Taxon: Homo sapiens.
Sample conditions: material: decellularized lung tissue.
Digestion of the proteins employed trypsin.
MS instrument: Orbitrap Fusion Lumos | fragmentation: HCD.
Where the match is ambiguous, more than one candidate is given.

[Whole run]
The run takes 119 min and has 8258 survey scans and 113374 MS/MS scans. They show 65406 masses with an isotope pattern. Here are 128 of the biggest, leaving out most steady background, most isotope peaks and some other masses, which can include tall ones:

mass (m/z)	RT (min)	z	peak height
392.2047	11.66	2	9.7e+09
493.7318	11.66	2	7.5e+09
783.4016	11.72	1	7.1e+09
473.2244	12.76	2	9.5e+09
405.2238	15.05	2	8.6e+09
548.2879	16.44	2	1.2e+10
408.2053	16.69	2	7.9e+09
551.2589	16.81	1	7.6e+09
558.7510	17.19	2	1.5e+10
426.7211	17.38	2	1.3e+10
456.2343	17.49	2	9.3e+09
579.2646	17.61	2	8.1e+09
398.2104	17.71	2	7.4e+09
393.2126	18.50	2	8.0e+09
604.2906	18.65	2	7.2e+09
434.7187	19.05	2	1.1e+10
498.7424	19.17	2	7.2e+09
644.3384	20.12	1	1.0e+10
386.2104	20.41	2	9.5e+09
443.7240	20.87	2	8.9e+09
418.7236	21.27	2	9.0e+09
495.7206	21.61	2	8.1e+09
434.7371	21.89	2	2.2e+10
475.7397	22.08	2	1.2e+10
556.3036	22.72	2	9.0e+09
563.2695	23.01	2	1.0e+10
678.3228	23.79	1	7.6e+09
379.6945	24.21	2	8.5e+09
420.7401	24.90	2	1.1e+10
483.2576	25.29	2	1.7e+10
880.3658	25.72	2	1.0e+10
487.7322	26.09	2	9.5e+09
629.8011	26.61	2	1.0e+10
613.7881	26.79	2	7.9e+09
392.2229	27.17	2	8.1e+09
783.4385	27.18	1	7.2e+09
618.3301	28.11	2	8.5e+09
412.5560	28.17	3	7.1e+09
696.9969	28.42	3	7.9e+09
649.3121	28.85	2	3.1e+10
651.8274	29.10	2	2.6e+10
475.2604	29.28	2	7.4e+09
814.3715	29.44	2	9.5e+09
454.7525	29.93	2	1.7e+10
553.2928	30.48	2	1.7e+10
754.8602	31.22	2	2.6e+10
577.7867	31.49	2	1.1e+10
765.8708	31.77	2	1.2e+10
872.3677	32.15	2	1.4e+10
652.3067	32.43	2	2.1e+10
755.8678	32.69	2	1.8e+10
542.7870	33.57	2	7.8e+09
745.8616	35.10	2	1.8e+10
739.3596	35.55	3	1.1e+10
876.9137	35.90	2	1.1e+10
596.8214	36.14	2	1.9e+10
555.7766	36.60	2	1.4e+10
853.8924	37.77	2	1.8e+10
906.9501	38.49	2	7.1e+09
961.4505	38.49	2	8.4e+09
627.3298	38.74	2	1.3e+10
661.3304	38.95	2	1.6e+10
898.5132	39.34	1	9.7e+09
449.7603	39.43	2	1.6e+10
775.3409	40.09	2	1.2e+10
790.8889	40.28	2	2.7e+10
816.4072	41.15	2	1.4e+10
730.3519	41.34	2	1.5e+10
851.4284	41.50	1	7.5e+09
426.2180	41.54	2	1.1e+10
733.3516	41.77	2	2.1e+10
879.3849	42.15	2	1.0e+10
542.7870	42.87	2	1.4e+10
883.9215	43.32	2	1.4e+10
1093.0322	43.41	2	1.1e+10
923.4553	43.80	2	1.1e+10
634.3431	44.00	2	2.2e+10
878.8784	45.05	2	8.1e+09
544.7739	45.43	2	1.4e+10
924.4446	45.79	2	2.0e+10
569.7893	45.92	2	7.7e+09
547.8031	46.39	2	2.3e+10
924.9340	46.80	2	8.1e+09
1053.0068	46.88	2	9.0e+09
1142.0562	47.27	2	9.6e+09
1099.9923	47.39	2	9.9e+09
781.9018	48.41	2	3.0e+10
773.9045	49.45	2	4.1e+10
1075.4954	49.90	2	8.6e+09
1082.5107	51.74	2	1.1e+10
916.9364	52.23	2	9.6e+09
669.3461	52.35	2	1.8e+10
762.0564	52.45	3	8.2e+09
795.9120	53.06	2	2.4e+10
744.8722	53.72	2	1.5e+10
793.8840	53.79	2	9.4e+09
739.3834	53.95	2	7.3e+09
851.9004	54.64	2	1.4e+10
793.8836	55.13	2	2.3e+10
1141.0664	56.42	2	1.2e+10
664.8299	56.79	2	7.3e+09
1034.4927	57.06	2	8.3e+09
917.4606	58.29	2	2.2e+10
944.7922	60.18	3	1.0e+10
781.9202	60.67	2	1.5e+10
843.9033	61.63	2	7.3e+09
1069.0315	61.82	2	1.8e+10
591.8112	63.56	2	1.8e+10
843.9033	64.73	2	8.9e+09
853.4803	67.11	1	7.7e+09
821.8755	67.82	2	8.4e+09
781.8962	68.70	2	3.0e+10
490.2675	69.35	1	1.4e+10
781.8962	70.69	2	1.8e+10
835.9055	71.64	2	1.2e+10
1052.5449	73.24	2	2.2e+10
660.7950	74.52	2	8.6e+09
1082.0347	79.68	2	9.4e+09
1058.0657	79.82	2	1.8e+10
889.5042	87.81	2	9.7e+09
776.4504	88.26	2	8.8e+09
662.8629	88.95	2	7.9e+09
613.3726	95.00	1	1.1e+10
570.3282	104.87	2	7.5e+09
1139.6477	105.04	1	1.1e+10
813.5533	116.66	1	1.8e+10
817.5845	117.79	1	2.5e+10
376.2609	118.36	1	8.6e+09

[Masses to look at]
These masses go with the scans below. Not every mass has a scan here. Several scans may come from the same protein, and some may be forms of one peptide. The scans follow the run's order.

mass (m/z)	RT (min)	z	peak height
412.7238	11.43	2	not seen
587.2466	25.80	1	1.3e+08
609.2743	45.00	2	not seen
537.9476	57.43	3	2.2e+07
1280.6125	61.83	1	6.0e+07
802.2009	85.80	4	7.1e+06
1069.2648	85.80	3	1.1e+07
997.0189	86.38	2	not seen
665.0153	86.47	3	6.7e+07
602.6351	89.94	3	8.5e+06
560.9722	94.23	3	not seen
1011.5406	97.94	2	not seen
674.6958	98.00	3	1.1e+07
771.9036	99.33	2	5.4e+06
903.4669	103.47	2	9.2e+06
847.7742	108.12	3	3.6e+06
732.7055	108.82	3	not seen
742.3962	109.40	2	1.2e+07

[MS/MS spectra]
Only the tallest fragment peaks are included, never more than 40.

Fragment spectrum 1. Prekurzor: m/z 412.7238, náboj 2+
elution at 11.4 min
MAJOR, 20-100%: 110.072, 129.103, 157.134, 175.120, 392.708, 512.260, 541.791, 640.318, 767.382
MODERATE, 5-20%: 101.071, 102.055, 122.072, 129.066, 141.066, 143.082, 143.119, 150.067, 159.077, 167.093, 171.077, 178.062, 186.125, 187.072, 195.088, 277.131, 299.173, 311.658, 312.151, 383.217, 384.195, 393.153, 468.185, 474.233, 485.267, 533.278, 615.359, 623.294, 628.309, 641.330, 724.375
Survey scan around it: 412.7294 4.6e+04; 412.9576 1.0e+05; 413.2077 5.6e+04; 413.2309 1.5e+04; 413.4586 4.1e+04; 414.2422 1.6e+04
Proposed sequence: ALQEAHR
Match probability: 95%
Source protein: Collagen alpha-6(VI) chain (COL6A6, A6NMZ7) (or a close relative)
Marked peaks: y1 = 175.120, y3 = 383.217, y4 = 512.260, y5 = 640.318, y5-17 = 623.294, y5-18^2 = 311.658, y5-17^2 = 312.151, a2 = 157.134, Imm-Q = 101.071, Imm-E = 102.055, Imm-H = 110.072

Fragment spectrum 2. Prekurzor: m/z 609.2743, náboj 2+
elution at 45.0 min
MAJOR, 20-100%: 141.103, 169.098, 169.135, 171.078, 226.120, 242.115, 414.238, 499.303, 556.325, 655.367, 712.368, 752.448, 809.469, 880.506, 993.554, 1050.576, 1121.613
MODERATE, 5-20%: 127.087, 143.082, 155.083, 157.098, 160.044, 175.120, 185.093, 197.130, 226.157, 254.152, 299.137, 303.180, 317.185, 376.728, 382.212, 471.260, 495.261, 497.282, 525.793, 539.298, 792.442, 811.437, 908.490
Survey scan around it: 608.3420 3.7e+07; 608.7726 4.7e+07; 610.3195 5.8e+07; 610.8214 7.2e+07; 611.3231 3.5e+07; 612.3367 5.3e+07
Proposed sequence: unidentified

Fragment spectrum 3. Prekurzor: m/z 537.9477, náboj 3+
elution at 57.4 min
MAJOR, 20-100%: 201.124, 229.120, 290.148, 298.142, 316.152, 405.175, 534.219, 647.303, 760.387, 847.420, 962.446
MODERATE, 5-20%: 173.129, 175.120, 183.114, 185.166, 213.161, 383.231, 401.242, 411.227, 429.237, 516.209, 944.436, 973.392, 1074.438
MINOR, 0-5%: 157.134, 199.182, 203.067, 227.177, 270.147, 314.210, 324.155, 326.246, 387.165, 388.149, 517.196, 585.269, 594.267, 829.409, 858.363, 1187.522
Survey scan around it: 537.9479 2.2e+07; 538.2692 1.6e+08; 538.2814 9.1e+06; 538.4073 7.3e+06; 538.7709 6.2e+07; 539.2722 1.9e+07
Proposed sequence: VLIVITDGESHDADK
Match probability: 90%
Source protein: Collagen alpha-6(VI) chain (COL6A6, A6NMZ7)
Marked peaks: y5 = 585.269, y8 = 858.363, y9 = 973.392, y10 = 1074.438, y11 = 1187.522, y11^2 = 594.267, b2 = 213.161, b3 = 326.246, y3-17 = 316.152, a2 = 185.166

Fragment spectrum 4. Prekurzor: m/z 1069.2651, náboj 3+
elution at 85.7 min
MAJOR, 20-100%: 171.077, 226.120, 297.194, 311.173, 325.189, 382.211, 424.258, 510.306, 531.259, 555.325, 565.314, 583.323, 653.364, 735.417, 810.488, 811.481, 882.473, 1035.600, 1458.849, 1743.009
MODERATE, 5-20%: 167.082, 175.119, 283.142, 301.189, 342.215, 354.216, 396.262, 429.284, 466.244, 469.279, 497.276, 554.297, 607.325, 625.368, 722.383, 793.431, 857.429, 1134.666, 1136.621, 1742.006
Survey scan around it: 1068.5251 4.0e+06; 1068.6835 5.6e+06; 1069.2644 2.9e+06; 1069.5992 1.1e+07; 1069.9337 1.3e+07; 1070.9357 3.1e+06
Proposed sequence: AGAGLGGVP(+15.99)GVGGLGVSAAPSVPGAVVPQPGAGVKPGK
Match probability: 35%
Source protein: Isoform 5 of Elastin (ELN, P15502-5), if the peptide is right
Marked peaks: y3 = 301.189, y4 = 429.284, y9 = 810.488, y11 = 1035.600, y12 = 1134.666, y16 = 1458.849, y19 = 1742.006, b8 = 583.323, b15 = 1136.621, b7-18 = 466.244, b8-18 = 565.314, a8 = 555.325, internal PGA = 226.120, internal QPG = 283.142, internal VPQ = 325.189, internal PGAGV = 382.211, internal VVPQ = 424.258, internal P(+15.99)GVGGL = 497.276, internal PGAGVK = 510.306, y19+i = 1743.009

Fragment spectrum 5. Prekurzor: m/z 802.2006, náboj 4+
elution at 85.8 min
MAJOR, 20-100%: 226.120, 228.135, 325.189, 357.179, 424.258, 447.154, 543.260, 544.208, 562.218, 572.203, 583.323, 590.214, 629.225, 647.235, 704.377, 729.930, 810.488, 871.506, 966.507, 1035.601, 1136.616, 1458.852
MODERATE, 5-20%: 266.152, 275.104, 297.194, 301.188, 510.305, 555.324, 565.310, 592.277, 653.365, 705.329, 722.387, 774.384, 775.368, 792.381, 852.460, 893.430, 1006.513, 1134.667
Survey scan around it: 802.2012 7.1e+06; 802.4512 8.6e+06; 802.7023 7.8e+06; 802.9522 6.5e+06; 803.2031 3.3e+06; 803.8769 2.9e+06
Proposed sequence: AGAGLGGVP(+15.99)GVGGLGVSAAPSVPGAVVPQPGAGVKPGK
Match probability: 40%
Source protein: Isoform 5 of Elastin (ELN, P15502-5), if the peptide is right
Marked peaks: y3 = 301.188, y9 = 810.488, y11 = 1035.601, y12 = 1134.667, y16 = 1458.852, y16^2 = 729.930, y19^2 = 871.506, b8 = 583.323, b11 = 852.460, b13 = 966.507, b15 = 1136.616, b8-18 = 565.310, a8 = 555.324, internal PGA = 226.120, internal GLG = 228.135, internal VPQ = 325.189, internal VVPQ = 424.258, internal PGAGVK = 510.305

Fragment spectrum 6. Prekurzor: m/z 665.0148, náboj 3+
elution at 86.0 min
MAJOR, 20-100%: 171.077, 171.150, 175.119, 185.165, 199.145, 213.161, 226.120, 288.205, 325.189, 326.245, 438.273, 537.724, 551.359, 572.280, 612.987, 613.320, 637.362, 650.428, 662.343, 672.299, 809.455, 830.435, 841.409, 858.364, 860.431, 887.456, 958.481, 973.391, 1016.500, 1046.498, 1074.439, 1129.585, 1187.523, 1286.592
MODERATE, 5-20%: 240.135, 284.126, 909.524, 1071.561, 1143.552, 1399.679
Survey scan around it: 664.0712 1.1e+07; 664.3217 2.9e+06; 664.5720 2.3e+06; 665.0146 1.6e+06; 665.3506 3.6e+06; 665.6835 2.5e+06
Against scan 3, the neutral mass is about 381.20 Da heavier. Shared peaks include that scan's y8, y9, y10 and y11.
Proposed sequence: GVPQVLIVITDGESHDADK
Match probability: 90%
Source protein: Collagen alpha-6(VI) chain (COL6A6, A6NMZ7)
Marked peaks: y6 = 672.299, y8 = 858.364, y9 = 973.391, y10 = 1074.439, y10^2 = 537.724, y11 = 1187.523, y12 = 1286.592, y13 = 1399.679, y17^3 = 612.987, internal VPQ = 325.189, internal VLI = 326.245, internal PQVL = 438.273, internal PQVLI = 551.359, internal PQVLIV = 650.428, y17^3+i = 613.320

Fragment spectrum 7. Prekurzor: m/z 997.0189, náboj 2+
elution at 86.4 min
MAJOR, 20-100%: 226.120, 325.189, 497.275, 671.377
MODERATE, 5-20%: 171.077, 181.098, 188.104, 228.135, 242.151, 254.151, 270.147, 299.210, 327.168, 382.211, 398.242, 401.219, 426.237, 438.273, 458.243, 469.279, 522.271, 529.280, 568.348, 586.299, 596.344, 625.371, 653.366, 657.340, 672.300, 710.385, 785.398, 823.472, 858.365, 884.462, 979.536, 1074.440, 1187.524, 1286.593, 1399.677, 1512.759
The same neutral mass as scan 6, at another charge and at about the same time. Shared peaks include scan 6's y6, y8, y10, y11, y12 and y13.
Proposed sequence: GVPQVLIVITDGESHDADK
Match probability: 99%
Source protein: Collagen alpha-6(VI) chain (COL6A6, A6NMZ7)
Marked peaks: y6 = 672.300, y8 = 858.365, y10 = 1074.440, y11 = 1187.524, y12 = 1286.593, y13 = 1399.677, y14 = 1512.759, b3 = 254.151, b4 = 382.211

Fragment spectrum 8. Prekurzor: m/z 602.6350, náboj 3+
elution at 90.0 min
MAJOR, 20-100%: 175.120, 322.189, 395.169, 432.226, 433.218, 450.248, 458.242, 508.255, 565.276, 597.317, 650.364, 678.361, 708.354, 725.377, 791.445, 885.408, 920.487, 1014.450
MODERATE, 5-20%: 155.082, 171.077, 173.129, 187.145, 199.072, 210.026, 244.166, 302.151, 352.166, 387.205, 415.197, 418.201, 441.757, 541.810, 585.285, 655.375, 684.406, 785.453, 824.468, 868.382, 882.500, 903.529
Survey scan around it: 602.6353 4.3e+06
Proposed sequence: DAAHLGLLEC(+57.02)QFQFR via the M+1 peak
Match probability: 99%
Source protein: Protein Wnt-9b (WNT9B, O14905)
Marked peaks: y1 = 175.120, y2 = 322.189, y3 = 450.248, y4 = 597.317, y5 = 725.377, y6 = 885.408, y7 = 1014.450, b4 = 395.169, b5 = 508.255, b6 = 565.276, b7 = 678.361, b8 = 791.445, b9 = 920.487, y3-17 = 433.218, y5-17 = 708.354, y6-17 = 868.382, a7 = 650.364

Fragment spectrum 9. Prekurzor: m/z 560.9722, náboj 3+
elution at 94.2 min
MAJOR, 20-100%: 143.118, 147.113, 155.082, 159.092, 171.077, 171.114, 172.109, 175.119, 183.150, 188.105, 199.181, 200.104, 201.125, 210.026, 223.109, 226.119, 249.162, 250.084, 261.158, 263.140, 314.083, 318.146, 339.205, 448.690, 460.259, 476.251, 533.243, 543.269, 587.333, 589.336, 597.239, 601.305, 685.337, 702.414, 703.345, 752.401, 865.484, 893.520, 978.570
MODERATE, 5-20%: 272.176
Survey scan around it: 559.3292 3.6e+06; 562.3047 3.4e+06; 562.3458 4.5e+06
Proposed sequence: GAAASPTFLLYLSQNK
Match probability: 99%
Source protein: T-cell surface glycoprotein CD8 alpha chain (CD8A, P01732)
Marked peaks: y1 = 147.113, y2 = 261.158, y4 = 476.251, y5 = 589.336, y6 = 752.401, y7 = 865.484, y8 = 978.570, b3 = 200.104, b8 = 703.345, b8-18 = 685.337, a3 = 172.109

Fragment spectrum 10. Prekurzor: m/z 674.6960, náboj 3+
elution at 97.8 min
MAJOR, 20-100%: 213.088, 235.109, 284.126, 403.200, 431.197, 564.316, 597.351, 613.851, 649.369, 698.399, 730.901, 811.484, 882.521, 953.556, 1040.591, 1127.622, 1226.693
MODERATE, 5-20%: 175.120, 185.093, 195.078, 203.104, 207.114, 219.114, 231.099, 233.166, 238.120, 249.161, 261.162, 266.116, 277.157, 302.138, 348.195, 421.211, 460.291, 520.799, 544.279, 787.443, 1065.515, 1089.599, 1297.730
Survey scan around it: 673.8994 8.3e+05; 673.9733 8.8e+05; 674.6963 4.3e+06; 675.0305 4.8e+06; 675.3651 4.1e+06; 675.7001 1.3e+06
Proposed sequence: ETAFLYAVSSAALTHTLAR
Match probability: 99%
Source protein: Protein Wnt-9b (WNT9B, O14905)
Marked peaks: y1 = 175.120, y4 = 460.291, y5 = 597.351, y6 = 698.399, y7 = 811.484, y8 = 882.521, y9 = 953.556, y10 = 1040.591, y10^2 = 520.799, y11 = 1127.622, y11^2 = 564.316, y12 = 1226.693, y12^2 = 613.851, y13 = 1297.730, y13^2 = 649.369, y14^2 = 730.901, y15^2 = 787.443, b2 = 231.099, b3 = 302.138, b2-18 = 213.088, b3-18 = 284.126, b4-18 = 431.197, b5-18 = 544.279, a2 = 203.104, internal YA-28 = 207.114, internal AF = 219.114, internal FL-28 = 233.166, internal YA = 235.109, internal LY-28 = 249.161, internal FL = 261.162, internal LY = 277.157, internal LYA = 348.195, internal YAVS = 421.211

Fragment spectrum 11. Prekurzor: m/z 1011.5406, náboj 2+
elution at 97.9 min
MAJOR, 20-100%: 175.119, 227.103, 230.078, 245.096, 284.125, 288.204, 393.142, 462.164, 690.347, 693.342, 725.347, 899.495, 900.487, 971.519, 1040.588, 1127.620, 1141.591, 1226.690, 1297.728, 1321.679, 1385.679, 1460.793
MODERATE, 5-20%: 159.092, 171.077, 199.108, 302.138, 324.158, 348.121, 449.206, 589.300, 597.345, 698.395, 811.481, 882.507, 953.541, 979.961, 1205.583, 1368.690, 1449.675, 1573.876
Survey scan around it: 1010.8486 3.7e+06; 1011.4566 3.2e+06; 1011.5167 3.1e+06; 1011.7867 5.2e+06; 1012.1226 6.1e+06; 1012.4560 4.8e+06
Same neutral mass as scan 10, in a different charge state and at about the same time. Recurring here: that scan's y5, y6, y7, y8, y10, y11, y12 and y13.
Proposed sequence: ETAFLYAVSSAALTHTLAR
Match probability: 99%
Source protein: Protein Wnt-9b (WNT9B, O14905)
Marked peaks: y1 = 175.119, y5 = 597.345, y6 = 698.395, y7 = 811.481, y8 = 882.507, y10 = 1040.588, y11 = 1127.620, y12 = 1226.690, y13 = 1297.728, y14 = 1460.793, y15 = 1573.876, b3 = 302.138, b4 = 449.206, b6 = 725.347, b3-18 = 284.125

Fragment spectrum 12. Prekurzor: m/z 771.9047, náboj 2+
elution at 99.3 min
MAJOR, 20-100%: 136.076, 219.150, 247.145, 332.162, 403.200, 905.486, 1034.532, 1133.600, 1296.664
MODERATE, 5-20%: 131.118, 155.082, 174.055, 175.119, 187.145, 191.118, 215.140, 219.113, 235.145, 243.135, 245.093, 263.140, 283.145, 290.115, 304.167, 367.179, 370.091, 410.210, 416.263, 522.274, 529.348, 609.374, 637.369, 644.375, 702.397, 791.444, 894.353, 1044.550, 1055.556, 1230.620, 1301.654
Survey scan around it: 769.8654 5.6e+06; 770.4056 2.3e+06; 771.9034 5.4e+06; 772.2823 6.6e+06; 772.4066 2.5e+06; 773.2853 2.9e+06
Proposed sequence: VFYVENFDILQR
Match probability: 99%
Source protein: Collagen alpha-6(VI) chain (COL6A6, A6NMZ7)
Marked peaks: y1 = 175.119, y3 = 416.263, y4 = 529.348, y5 = 644.375, y6 = 791.444, y7 = 905.486, y8 = 1034.532, y9 = 1133.600, y10 = 1296.664, b2 = 247.145, b3 = 410.210, a2 = 219.150, internal YV-28 = 235.145, internal YV = 263.140, Imm-Y = 136.076

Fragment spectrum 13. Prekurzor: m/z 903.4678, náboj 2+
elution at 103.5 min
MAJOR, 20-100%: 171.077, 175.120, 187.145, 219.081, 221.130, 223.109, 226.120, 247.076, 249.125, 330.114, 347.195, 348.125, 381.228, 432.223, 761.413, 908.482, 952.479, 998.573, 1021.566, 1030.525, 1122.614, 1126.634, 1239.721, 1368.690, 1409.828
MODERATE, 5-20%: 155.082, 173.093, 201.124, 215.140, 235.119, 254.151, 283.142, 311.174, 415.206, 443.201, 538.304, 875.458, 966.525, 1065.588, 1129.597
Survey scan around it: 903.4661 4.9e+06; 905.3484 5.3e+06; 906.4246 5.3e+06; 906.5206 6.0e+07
Proposed sequence: TFLSEVVGM(+15.99)FNIAPHK
Match probability: 90%
Source protein: Collagen alpha-6(VI) chain (COL6A6, A6NMZ7)
Marked peaks: y3 = 381.228, y9 = 1030.525, y10 = 1129.597, b2 = 249.125, y10-64 = 1065.588, a2 = 221.130

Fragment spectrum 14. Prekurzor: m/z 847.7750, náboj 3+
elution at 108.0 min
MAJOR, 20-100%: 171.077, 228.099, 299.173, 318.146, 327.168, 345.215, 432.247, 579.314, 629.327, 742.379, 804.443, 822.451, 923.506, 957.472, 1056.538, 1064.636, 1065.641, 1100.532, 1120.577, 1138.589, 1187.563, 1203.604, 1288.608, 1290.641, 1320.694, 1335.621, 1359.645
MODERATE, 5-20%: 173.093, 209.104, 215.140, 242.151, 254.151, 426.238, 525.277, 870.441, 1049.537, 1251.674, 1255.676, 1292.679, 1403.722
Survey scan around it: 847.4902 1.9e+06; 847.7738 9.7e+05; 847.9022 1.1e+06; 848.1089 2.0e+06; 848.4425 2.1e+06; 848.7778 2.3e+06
Proposed sequence: AHIGQTTLTGSALSFVSQYFSPTK
Match probability: 99%
Source protein: Collagen alpha-6(VI) chain (COL6A6, A6NMZ7)
Marked peaks: y3 = 345.215, y4 = 432.247, y5 = 579.314, y6 = 742.379, y7 = 870.441, y8 = 957.472, y9 = 1056.538, y10 = 1203.604, y11 = 1290.641, y12 = 1403.722, b2 = 209.104, b8 = 822.451, b9 = 923.506, b12 = 1138.589, b13 = 1251.674, b8-18 = 804.443, b11-18 = 1049.537, b11-18^2 = 525.277, b12-18 = 1120.577, b14-18 = 1320.694, internal TL = 215.140, internal IGQ = 299.173

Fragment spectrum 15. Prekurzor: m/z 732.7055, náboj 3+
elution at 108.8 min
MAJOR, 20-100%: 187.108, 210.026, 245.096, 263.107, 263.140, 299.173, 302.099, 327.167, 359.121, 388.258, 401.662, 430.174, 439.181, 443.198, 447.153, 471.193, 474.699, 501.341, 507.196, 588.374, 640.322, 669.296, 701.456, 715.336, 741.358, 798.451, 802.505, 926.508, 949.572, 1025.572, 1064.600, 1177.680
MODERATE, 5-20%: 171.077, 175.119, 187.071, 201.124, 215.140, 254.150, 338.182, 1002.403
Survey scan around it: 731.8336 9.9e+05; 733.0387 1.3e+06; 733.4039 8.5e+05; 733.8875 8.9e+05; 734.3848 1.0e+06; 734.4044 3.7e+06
Proposed sequence: QM(+15.99)GGNTNTGAALN(+0.98)FTLSLLQK
Match probability: 90%
Source protein: Collagen alpha-6(VI) chain (COL6A6, A6NMZ7)
Marked peaks: y3 = 388.258, y4 = 501.341, y5 = 588.374, y6 = 701.456, y7 = 802.505, y8 = 949.572, y9 = 1064.600, y10 = 1177.680, b11-17 = 1002.403

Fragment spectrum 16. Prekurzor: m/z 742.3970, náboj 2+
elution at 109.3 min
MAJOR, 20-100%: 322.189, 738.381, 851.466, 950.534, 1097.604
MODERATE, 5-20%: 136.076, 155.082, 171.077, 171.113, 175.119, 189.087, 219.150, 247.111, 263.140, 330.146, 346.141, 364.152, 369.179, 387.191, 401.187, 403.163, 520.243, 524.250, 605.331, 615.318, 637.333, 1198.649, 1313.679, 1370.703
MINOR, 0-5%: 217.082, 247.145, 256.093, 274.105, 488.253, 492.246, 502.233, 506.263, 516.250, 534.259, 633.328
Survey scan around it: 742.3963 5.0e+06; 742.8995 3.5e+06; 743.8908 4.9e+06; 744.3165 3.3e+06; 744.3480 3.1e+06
Proposed sequence: LGDTFVLTLSDFR
Match probability: 99%
Source protein: T-cell surface glycoprotein CD8 alpha chain (CD8A, P01732)
Marked peaks: y1 = 175.119, y2 = 322.189, y4 = 524.250, y5 = 637.333, y6 = 738.381, y7 = 851.466, y8 = 950.534, y9 = 1097.604, y10 = 1198.649, y11 = 1313.679, y12 = 1370.703, b2 = 171.113, b4 = 387.191, b5 = 534.259, b6 = 633.328, b4-18 = 369.179, b5-18 = 516.250, b6-18 = 615.318, a5 = 506.263, a6 = 605.331, internal DT-28 = 189.087, internal DT = 217.082, internal FV-28 = 219.150, internal FV = 247.145, internal GDT-18 = 256.093, internal GDT = 274.105, internal DTF-18 = 346.141, internal DTF = 364.152

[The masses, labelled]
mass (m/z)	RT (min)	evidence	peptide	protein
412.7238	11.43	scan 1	ALQEAHR	COL6A6 (or a close relative)
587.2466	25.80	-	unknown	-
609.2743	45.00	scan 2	unknown	-
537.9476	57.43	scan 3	VLIVITDGESHDADK	COL6A6
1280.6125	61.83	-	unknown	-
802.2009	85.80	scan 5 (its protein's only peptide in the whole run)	AGAGLGGVP(+15.99)GVGGLGVSAAPSVPGAVVPQPGAGVKPGK (only a guess)	ELN, if the peptide is right (rests on one peptide)
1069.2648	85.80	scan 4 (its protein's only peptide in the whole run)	AGAGLGGVP(+15.99)GVGGLGVSAAPSVPGAVVPQPGAGVKPGK (only a guess)	ELN, if the peptide is right (rests on one peptide)
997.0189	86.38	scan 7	GVPQVLIVITDGESHDADK	COL6A6
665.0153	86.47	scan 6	GVPQVLIVITDGESHDADK	COL6A6
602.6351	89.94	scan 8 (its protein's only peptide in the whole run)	DAAHLGLLEC(+57.02)QFQFR via the M+1 peak	WNT9B (rests on one peptide)
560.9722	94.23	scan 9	GAAASPTFLLYLSQNK	CD8A
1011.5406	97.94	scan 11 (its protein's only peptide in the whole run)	ETAFLYAVSSAALTHTLAR	WNT9B (rests on one peptide)
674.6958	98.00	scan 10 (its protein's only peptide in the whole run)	ETAFLYAVSSAALTHTLAR	WNT9B (rests on one peptide)
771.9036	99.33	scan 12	VFYVENFDILQR	COL6A6
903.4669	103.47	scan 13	TFLSEVVGM(+15.99)FNIAPHK	COL6A6
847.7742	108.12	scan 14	AHIGQTTLTGSALSFVSQYFSPTK	COL6A6
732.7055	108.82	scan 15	QM(+15.99)GGNTNTGAALN(+0.98)FTLSLLQK	COL6A6
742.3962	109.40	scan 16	LGDTFVLTLSDFR	CD8A

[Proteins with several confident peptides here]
- Scans 1, 3, 6, 7, 12, 13, 14 and 15: 7 peptides of Collagen alpha-6(VI) chain (COL6A6, A6NMZ7). These scans cover residues 110-116, 457-472, 508-528, 693-716, 775-786 and 910-928 of its 2263 residues. 1 of the peptides could also come from a close relative.
- Scans 8, 10 and 11: 2 peptides of Protein Wnt-9b (WNT9B, O14905). These scans cover residues 80-94 and 115-133 of its 357 residues.
- Scans 9 and 16: 2 peptides of T-cell surface glycoprotein CD8 alpha chain (CD8A, P01732). These scans cover residues 62-77 and 94-106 of its 235 residues.